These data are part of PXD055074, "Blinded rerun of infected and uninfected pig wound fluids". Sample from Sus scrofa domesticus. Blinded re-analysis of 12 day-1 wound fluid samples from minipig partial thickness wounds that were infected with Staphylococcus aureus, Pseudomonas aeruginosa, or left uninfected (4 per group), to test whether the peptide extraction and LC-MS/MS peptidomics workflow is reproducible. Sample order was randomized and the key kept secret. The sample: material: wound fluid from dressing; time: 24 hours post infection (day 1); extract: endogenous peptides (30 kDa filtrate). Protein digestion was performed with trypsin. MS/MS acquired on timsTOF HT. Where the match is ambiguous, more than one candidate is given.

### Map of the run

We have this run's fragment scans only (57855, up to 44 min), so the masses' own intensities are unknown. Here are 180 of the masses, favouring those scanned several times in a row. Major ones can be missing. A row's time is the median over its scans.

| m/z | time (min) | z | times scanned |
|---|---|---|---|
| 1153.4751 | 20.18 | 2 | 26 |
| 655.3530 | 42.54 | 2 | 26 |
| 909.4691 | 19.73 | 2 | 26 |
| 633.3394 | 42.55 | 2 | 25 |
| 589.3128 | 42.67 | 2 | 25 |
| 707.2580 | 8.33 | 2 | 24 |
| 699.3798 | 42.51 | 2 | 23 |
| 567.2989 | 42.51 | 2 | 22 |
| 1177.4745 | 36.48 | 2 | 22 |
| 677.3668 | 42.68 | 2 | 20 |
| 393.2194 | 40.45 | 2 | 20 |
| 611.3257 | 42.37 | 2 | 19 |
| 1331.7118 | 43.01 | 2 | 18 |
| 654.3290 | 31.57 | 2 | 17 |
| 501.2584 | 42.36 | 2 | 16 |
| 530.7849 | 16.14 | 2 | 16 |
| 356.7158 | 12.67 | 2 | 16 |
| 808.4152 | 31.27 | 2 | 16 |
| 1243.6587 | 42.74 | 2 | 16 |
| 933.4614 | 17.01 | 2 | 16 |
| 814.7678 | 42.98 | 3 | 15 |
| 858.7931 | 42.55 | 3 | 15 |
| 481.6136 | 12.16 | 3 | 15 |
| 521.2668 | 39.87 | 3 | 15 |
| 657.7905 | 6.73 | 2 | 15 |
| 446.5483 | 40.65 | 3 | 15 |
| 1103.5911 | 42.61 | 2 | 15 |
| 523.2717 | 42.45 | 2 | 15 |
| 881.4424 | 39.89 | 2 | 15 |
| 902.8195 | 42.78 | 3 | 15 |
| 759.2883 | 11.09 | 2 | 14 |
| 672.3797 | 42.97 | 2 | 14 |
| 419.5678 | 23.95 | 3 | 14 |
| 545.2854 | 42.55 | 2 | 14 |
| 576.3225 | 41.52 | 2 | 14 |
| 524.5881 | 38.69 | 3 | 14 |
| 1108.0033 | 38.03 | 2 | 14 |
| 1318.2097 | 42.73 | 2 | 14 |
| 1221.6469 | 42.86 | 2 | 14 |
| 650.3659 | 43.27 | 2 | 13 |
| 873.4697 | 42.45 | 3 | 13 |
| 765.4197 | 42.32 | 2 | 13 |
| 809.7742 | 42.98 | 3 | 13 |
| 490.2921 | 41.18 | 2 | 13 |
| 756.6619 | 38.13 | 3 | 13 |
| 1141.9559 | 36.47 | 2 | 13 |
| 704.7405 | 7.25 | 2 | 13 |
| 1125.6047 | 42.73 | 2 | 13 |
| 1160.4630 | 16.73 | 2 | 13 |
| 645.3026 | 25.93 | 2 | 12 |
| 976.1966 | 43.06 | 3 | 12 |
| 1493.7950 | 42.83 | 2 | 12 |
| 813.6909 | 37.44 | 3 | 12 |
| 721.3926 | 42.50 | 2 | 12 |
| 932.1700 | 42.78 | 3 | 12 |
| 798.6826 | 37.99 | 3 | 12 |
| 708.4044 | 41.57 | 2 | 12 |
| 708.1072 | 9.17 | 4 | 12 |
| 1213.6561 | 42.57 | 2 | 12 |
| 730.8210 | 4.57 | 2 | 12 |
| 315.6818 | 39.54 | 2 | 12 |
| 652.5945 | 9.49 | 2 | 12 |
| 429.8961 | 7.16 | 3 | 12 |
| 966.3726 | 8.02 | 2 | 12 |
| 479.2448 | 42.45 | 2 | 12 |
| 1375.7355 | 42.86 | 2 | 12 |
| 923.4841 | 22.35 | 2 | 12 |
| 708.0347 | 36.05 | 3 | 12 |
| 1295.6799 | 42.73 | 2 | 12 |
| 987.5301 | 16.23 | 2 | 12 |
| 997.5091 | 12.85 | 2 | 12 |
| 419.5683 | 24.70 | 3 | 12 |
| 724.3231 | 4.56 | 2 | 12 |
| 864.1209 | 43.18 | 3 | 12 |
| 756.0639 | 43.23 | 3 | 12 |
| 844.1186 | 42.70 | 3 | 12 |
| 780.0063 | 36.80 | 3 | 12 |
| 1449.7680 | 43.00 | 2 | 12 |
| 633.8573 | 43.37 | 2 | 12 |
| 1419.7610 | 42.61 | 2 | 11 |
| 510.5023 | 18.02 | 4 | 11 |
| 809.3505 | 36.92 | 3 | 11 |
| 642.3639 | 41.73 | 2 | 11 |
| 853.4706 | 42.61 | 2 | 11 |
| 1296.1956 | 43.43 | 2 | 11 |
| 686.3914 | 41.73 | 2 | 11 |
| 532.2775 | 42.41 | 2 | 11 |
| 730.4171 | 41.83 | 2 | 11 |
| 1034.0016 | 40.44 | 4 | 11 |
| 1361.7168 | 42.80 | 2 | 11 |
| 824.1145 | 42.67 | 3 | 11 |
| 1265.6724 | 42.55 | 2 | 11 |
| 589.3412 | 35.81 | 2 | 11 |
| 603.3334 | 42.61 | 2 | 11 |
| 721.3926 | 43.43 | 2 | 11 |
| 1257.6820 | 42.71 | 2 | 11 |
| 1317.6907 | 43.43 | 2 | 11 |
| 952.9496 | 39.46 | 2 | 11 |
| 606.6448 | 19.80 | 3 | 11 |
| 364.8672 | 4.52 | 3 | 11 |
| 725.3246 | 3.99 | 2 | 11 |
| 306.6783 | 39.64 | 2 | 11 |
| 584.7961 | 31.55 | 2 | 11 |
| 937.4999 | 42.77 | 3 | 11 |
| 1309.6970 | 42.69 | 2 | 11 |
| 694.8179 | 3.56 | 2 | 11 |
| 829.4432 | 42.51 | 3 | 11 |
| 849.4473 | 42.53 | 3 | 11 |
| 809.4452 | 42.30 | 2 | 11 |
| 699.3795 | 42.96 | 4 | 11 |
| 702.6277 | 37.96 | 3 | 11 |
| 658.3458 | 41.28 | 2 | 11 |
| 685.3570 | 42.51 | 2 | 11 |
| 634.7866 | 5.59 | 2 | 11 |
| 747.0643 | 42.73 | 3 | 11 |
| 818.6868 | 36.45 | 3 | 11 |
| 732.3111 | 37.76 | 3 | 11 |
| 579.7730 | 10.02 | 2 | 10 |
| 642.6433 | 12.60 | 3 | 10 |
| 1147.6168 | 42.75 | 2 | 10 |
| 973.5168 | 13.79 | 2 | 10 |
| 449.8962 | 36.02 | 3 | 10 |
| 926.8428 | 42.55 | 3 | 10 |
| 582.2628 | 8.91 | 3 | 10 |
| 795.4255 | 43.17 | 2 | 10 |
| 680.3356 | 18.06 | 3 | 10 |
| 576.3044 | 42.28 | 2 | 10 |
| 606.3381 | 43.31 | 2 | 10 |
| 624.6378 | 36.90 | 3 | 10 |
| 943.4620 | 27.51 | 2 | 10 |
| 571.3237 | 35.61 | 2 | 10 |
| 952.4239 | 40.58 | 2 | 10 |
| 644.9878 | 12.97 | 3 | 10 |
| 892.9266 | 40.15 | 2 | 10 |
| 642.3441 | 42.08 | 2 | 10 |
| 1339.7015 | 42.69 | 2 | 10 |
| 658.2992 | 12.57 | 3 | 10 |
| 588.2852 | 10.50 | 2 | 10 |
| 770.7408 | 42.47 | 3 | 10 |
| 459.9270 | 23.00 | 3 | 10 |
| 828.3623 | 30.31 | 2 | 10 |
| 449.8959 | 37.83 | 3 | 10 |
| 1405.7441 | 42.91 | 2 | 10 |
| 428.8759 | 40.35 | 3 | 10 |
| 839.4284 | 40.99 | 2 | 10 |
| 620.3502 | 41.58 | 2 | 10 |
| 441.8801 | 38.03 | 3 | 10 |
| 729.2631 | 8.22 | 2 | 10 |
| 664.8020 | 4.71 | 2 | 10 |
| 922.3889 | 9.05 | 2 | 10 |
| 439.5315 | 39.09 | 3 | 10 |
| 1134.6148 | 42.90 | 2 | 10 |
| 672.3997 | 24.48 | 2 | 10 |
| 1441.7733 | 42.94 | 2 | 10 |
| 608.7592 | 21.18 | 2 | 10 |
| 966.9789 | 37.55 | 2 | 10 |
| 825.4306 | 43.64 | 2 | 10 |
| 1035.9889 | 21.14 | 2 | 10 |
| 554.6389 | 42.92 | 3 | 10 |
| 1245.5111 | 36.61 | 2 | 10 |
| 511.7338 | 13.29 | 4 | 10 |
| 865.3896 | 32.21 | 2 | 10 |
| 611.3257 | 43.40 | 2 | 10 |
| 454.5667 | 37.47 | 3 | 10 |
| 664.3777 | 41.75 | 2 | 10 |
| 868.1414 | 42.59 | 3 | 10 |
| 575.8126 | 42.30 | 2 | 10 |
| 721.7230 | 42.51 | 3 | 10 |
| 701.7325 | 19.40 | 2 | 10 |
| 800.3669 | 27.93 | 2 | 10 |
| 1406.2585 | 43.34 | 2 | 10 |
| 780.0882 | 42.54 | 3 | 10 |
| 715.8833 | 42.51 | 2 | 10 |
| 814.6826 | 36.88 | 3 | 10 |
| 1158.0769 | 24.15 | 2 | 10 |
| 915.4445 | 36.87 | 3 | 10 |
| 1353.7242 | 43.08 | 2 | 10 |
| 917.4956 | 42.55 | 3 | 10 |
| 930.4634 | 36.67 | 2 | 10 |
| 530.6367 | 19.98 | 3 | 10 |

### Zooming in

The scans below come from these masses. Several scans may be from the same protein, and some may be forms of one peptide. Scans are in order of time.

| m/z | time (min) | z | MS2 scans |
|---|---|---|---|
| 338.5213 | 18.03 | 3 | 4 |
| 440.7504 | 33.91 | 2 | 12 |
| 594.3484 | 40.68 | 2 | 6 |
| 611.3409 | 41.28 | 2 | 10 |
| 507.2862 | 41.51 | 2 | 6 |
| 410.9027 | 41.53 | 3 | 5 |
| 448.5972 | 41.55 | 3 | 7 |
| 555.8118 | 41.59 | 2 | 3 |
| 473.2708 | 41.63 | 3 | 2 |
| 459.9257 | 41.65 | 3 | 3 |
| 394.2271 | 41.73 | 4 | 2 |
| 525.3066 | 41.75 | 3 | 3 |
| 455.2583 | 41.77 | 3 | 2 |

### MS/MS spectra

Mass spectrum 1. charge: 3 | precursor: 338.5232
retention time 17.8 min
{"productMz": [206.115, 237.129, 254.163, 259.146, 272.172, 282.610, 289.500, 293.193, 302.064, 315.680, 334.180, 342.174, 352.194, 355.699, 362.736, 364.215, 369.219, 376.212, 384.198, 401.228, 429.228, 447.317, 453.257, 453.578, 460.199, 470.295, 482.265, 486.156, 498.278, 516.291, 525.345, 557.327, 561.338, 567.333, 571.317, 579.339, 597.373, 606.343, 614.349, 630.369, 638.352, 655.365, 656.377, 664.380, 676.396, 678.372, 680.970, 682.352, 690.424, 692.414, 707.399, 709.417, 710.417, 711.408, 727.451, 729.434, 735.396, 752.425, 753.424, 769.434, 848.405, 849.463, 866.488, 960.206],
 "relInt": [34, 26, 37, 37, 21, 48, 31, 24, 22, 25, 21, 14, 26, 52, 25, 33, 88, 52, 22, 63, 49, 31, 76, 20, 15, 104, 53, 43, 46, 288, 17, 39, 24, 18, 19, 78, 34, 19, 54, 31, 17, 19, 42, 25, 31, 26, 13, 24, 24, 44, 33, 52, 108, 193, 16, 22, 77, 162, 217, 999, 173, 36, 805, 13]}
Identified fragments: y2 +PR = 272.17 | y3 +P = 369.22 | y4 +F = 516.29 | y6 +PR = 769.43 | y7 +P = 866.49 | y7^3 = 289.50 | b3 +FPP = 342.17 | b4 +R = 498.28 | y3-17 = 352.19 | y5-17 = 655.37 | y6-17 = 752.43 | y7-17 = 849.46 | int PRF = 401.23
Likeliest peptide: FPPRFPPR - fairly high
From: Antibacterial protein PR-39 (PR39, P80054)

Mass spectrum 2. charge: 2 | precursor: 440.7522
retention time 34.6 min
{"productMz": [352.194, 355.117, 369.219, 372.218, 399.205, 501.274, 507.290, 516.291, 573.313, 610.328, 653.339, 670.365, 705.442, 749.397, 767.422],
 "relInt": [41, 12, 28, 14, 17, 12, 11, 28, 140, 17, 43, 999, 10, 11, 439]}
Identified fragments: y3 +PPR = 369.22 | y4 +F = 516.29 | y5 +G = 573.31 | y6 +P = 670.37 | y7 +P = 767.42 | y3-17 = 352.19 | y6-17 = 653.34
Likeliest peptide: IPPGFPPR - high
From: Antibacterial protein PR-39 (PR39, P80054)

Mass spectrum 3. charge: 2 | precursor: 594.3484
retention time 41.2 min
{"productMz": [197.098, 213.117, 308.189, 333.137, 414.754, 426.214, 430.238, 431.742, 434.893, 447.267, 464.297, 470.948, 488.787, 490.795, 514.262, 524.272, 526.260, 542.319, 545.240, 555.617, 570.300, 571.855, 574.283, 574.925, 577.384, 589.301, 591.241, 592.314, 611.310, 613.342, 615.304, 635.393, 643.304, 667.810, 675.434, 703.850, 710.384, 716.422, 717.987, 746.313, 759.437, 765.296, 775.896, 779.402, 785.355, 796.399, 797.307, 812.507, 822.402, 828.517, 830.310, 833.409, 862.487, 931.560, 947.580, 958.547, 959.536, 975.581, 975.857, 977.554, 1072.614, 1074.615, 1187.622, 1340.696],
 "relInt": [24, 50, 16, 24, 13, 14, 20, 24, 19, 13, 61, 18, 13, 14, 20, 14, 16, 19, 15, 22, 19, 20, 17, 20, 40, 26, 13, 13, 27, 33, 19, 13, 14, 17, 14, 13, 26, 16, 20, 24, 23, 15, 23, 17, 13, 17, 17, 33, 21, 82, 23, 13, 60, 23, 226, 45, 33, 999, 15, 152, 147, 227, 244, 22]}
Identified fragments: y5 = 514.26 | y6 +P = 611.31 | y9 +PRI = 977.55 | y10 +P = 1074.62 | b4 = 464.30 | b5 +I = 577.38 | b8 +PPG = 828.52 | b8^2 = 414.75 | b9 +F = 975.58 | b10 +P = 1072.61 | b4-17 = 447.27 | b9-17 = 958.55 | a9 = 947.58
Likeliest peptide: LPPRIPPGFPP - high
From: Antibacterial protein PR-39 (PR39, P80054)

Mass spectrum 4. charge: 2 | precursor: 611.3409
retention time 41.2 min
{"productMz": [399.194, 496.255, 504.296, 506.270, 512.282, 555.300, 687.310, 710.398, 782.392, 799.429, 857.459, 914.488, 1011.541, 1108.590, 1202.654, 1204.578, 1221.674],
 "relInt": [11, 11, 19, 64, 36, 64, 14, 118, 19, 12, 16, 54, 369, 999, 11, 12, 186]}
Compared with scan 2, the neutral mass is about 341.18 Da heavier. Moved by the same mass: that scan's y3 to 710.40 (y6 here), y4 to 857.46 (y7 here), y5 to 914.49 (y8 here), y6 to 1011.54 (y9 here), y7 to 1108.59 (y10 here).
Identified fragments: y6 = 710.40 | y7 +F = 857.46 | y8 +G = 914.49 | y9 +P = 1011.54 | y9^2 = 506.27 | y10 +P = 1108.59 | b5 = 512.28 | parent = 1221.67 | int PPGFP = 496.26
Likeliest peptide: IPPGFPPRFPP - high
From: Antibacterial protein PR-39 (PR39, P80054)

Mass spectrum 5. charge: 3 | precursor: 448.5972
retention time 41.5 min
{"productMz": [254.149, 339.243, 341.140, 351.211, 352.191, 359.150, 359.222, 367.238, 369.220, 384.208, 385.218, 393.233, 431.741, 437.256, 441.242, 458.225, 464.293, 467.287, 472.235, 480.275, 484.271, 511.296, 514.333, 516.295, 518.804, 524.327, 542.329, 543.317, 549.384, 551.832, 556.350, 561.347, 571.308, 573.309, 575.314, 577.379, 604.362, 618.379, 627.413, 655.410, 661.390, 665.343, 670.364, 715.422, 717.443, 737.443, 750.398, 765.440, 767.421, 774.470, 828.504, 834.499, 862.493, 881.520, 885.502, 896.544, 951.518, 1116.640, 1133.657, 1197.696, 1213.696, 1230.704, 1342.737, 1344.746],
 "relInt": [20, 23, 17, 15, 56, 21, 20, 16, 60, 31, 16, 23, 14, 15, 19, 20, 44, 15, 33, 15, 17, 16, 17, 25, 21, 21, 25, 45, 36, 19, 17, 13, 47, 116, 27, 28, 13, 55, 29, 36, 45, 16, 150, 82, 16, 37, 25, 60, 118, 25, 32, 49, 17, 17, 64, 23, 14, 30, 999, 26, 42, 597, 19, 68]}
Relative to scan 3, this peptide measures about 156.09 Da heavier. Shared peaks include that scan's b4, b5 and b8. Moved by the same mass: that scan's y5 to 670.36 (y6 here), y9 to 1133.66 (y10 here), y10 to 1230.70 (y11 here).
Identified fragments: y3 +PPR = 369.22 | y4 +F = 516.30 | y5 +G = 573.31 | y6 +P = 670.36 | y7 +P = 767.42 | y7^2 = 384.21 | y9^2 +RI = 518.80 | y10 +P = 1133.66 | y11 +P = 1230.70 | b4 = 464.29 | b5 +I = 577.38 | b8 +PPG = 828.50 | y3-18 = 351.21 | y3-17 = 352.19 | y7-17 = 750.40 | y10-17 = 1116.64 | y11-17 = 1213.70 | a5 = 549.38 | int PPRIP = 561.35
Likeliest peptide: LPPRIPPGFPPR - high
From: Antibacterial protein PR-39 (PR39, P80054)

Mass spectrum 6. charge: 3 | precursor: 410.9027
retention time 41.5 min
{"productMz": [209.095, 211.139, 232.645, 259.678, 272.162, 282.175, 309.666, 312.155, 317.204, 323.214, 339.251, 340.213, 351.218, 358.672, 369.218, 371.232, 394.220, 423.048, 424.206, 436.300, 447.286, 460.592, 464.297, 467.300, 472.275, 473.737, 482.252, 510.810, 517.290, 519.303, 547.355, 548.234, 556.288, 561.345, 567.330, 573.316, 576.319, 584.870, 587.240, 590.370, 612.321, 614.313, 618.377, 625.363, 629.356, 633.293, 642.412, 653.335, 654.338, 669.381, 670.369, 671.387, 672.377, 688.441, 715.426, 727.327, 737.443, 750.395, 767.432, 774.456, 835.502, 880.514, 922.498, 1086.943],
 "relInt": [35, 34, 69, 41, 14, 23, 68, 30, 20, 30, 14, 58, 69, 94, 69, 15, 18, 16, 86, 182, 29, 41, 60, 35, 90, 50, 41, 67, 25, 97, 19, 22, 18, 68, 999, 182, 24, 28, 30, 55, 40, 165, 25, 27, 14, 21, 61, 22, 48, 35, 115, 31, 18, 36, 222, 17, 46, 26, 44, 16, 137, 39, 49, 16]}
Relative to scan 5, this peptide measures about 113.08 Da lighter. The peaks in common include that scan's y3, y5, y6 and y7. Shifted by that mass: scan 5's b4 to 351.22 (b3 here), b5 to 464.30 (b4 here), b8 to 715.43 (b7 here).
Identified fragments: y3 +PPR = 369.22 | y5 +GF = 573.32 | y6 +P = 670.37 | y7 +P = 767.43 | y8 +I = 880.51 | y10^2 +PR = 567.33 | b3 +PPR = 351.22 | b4 +I = 464.30 | b5 +P = 561.35 | b7 +PG = 715.43 | y5-17 = 556.29 | y6-17 = 653.34 | y7-17 = 750.40 | a3 = 323.21 | int PRIPPG = 618.38
Likeliest peptide: PPRIPPGFPPR - high
From: Antibacterial protein PR-39 (PR39, P80054)

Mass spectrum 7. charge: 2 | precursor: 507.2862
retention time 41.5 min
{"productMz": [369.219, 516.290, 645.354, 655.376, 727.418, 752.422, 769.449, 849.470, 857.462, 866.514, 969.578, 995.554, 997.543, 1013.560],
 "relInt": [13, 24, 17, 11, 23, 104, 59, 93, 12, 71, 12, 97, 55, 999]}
Same neutral mass as scan 1, at another charge, but 24 min later. The peaks in common include scan 1's y3, y4 and y6.
Identified fragments: y3 +PPR = 369.22 | y4 +F = 516.29 | y6 +PR = 769.45 | y7 +P = 866.51 | b5 = 645.35 | y5-17 = 655.38 | y6-17 = 752.42 | y7-17 = 849.47
Likeliest peptide: FPPRFPPR - high
From: Antibacterial protein PR-39 (PR39, P80054)

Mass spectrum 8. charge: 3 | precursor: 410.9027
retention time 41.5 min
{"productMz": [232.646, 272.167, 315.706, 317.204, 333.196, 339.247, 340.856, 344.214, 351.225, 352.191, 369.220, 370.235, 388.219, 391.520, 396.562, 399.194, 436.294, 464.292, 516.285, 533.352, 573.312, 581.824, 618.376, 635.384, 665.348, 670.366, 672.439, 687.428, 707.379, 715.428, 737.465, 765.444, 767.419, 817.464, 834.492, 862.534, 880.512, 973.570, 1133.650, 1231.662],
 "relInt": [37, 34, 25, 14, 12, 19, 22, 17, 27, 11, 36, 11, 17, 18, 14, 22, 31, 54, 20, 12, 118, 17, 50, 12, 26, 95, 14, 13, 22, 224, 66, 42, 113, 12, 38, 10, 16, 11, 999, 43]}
The same precursor as scan 6 and at about the same time. Recurring here: that scan's b4, b7, y3, y5, y6, y7 and y8.
Identified fragments: y2 +PR = 272.17 | y3 +P = 369.22 | y4 +F = 516.29 | y5 +G = 573.31 | y6 +P = 670.37 | y7 +P = 767.42 | y8 +I = 880.51 | y10 +PR = 1133.65 | b4 = 464.29 | b7 +PPG = 715.43 | y3-17 = 352.19 | b3-18 = 333.20 | a7 = 687.43
Likeliest peptide: PPRIPPGFPPR - high
From: Antibacterial protein PR-39 (PR39, P80054)

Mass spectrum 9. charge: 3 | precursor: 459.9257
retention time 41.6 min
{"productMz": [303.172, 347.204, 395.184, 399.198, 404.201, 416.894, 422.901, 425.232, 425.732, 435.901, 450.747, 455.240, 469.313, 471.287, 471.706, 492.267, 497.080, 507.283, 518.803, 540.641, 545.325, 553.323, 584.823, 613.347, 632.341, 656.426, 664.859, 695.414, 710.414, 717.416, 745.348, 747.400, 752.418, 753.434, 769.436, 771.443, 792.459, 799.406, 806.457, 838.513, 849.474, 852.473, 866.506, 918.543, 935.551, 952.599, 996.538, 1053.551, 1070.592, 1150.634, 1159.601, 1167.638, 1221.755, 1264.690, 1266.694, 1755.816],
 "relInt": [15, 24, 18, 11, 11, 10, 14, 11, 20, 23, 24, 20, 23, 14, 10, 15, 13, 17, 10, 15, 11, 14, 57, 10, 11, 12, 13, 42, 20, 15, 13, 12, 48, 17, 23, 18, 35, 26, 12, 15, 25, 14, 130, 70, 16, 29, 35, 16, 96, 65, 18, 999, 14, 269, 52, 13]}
Against scan 4, this peptide measures about 156.09 Da heavier. Moved by the same mass: scan 4's y6 to 866.51 (y7 here), y8 to 1070.59 (y9 here), y9 to 1167.64 (y10 here), y10 to 1264.69 (y11 here).
Identified fragments: y6 = 769.44 | y7 +P = 866.51 | y8^2 +F = 507.28 | y9 +G = 1070.59 | y10 +P = 1167.64 | y11 +P = 1264.69 | y6-17 = 752.42 | y7-17 = 849.47 | y7-17^2 = 425.23 | y8-17 = 996.54 | y9-17 = 1053.55 | y10-17 = 1150.63 | b4-18 = 347.20 | int PPGF = 399.20
Likeliest peptide: IPPGFPPRFPPR - fairly high
From: Antibacterial protein PR-39 (PR39, P80054)

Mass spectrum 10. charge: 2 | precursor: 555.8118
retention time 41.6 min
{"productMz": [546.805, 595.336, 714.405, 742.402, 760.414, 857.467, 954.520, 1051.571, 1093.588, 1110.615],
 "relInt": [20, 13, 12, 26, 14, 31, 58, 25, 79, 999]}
Identified fragments: y6 = 760.41 | y7 +P = 857.47 | y8 +P = 954.52 | b5 = 595.34 | b6 +F = 742.40 | a6 = 714.41 | parent-18^2 = 546.81 | parent = 1110.62
Likeliest peptide: RPPPFFPPR - fairly high
From: Antibacterial protein PR-39 (PR39, P80054)

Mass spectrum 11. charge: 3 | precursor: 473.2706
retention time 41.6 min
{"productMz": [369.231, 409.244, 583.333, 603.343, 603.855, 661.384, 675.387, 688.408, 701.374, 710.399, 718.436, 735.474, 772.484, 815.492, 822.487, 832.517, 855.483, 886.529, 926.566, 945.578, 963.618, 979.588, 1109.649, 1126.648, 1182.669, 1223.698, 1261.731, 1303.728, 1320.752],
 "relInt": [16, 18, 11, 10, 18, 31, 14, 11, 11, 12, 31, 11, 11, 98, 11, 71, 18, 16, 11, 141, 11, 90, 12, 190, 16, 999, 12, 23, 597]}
Identified fragments: y3 +PPR = 369.23 | y6 +PRL = 735.47 | y7 +P = 832.52 | y8 +F = 979.59 | y9 +F = 1126.65 | y10 +P = 1223.70 | y11 +P = 1320.75 | y6-17 = 718.44 | y7-17 = 815.49 | y11-17 = 1303.73
Likeliest peptide: PPPFFPPRLPPR - high
From: Antibacterial protein PR-39 (PR39, P80054)

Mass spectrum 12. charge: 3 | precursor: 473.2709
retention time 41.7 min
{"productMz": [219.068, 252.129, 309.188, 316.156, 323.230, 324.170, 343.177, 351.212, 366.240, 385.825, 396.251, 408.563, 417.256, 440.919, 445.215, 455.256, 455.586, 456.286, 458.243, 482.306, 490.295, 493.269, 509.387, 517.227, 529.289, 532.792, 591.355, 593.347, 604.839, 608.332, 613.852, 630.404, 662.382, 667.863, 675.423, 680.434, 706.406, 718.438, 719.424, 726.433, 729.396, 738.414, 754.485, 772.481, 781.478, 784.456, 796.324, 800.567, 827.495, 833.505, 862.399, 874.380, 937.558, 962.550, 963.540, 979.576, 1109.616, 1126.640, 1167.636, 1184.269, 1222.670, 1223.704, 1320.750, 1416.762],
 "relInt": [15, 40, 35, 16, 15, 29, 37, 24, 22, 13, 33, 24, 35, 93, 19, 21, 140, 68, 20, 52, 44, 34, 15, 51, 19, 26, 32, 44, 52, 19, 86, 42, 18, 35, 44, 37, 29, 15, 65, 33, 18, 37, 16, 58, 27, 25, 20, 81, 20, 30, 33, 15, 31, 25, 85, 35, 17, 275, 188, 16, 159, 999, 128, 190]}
The same precursor as scan 11 and at about the same time. The peaks in common include scan 11's y8, y9, y10 and y11.
Identified fragments: y4 = 482.31 | y8 = 979.58 | y8^2 = 490.30 | y9 +F = 1126.64 | y10 +P = 1223.70 | y11 +P = 1320.75 | y11^3 = 440.92 | y3-18 = 351.21 | y6-17 = 718.44 | y8-17 = 962.55 | y9-17 = 1109.62
Likeliest peptide: PPPFFPPRLPPR - medium
From: Antibacterial protein PR-39 (PR39, P80054), if the peptide is right

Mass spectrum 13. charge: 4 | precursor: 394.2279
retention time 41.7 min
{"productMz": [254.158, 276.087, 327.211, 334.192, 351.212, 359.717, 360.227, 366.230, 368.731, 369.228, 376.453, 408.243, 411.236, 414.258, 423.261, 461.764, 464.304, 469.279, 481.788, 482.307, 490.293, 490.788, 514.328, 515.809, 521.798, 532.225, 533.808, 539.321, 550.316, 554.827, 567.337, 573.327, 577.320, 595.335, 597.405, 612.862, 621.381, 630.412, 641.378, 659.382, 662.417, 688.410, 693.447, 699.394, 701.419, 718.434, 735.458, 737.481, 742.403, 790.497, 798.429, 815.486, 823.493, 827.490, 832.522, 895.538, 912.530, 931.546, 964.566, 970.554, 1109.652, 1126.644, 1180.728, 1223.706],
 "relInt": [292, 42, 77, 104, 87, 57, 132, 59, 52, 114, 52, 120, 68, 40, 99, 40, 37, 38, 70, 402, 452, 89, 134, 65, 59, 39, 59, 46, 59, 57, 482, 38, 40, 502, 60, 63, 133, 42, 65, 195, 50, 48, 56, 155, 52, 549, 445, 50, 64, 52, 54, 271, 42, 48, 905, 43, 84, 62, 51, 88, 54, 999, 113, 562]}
Against scan 11, this peptide measures about 156.09 Da heavier. The peaks in common include scan 11's y3, y6, y7, y9 and y10.
Identified fragments: y3 +PPR = 369.23 | y4 +L = 482.31 | y6 +PR = 735.46 | y7 +P = 832.52 | y8^2 +F = 490.29 | y9 +F = 1126.64 | y10 +P = 1223.71 | b2 +RP = 254.16 | b3 +P = 351.21 | b5 +PF = 595.34 | b6 +F = 742.40 | y5-17 = 621.38 | y6-17 = 718.43 | y6-17^2 = 359.72 | y7-17 = 815.49 | y7-17^2 = 408.24 | y8-17^2 = 481.79 | b3-17 = 334.19 | b5-18 = 577.32 | a5 = 567.34
Likeliest peptide: RPPPFFPPRLPPR - high
From: Antibacterial protein PR-39 (PR39, P80054)

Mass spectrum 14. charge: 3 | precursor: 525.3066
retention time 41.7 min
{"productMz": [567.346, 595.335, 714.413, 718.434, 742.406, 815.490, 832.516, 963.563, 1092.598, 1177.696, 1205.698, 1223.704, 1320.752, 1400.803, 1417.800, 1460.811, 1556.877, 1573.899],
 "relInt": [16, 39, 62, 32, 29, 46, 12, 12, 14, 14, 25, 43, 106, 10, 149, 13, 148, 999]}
The same neutral mass as scan 13, in a different charge state and at about the same time. The peaks in common include that scan's b5, b6, y7 and y10.
Identified fragments: y7 = 832.52 | y10 +PFF = 1223.70 | y11 +P = 1320.75 | y12 +P = 1417.80 | b5 = 595.34 | b6 +F = 742.41 | b9 +PPR = 1092.60 | b10 +L = 1205.70 | y6-17 = 718.43 | y7-17 = 815.49 | y12-17 = 1400.80 | a6 = 714.41 | a10 = 1177.70
Likeliest peptide: RPPPFFPPRLPPR - high
From: Antibacterial protein PR-39 (PR39, P80054)

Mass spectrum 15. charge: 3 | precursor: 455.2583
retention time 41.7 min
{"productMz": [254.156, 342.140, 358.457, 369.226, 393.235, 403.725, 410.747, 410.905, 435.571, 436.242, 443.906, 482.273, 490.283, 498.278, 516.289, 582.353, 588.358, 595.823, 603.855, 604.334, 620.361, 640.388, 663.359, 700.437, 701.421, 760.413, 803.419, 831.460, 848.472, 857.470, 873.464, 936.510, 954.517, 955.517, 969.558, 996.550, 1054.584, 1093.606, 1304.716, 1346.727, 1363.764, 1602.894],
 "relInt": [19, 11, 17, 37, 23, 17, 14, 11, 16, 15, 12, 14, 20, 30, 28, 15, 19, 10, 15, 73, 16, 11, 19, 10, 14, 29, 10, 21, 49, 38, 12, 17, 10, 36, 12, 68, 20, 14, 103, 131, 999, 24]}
Relative to scan 10, the neutral mass is about 253.14 Da heavier. Shared peaks include that scan's y6, y7 and y8.
Identified fragments: y3 +PPR = 369.23 | y4 +F = 516.29 | y5 +F = 663.36 | y6 +P = 760.41 | y7 +P = 857.47 | y8 +P = 954.52 | y10^2 +PR = 604.33 | b6 = 701.42 | b8^2 +FF = 498.28 | y9-17 = 1093.61 | y10-17^2 = 595.82 | b3-17 = 393.24 | b4-17 = 490.28 | b7-17 = 831.46 | parent = 1363.76
Likeliest peptide: RPRPPPFFPPR - high
From: Antibacterial protein PR-39 (PR39, P80054)

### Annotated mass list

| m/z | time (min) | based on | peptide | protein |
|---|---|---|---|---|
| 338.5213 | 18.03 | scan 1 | FPPRFPPR | PR39 |
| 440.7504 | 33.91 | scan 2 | IPPGFPPR | PR39 |
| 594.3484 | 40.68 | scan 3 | LPPRIPPGFPP | PR39 |
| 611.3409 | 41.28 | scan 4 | IPPGFPPRFPP | PR39 |
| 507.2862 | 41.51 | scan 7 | FPPRFPPR | PR39 |
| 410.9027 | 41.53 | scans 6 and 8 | PPRIPPGFPPR | PR39 |
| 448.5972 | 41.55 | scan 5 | LPPRIPPGFPPR | PR39 |
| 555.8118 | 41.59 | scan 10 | RPPPFFPPR | PR39 |
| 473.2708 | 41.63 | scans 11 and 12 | PPPFFPPRLPPR | PR39 |
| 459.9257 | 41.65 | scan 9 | IPPGFPPRFPPR | PR39 |
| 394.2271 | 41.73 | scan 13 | RPPPFFPPRLPPR | PR39 |
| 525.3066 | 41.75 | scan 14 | RPPPFFPPRLPPR | PR39 |
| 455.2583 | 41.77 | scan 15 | RPRPPPFFPPR | PR39 |

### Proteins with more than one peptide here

- Scans 1, 2, 3, 4, 5, 6, 7, 8, 9, 10, 11, 13, 14 and 15: 11 peptides of Antibacterial protein PR-39 (PR39, P80054). These scans cover residues 141-167 of its 172 residues. Scan 12 may belong here too.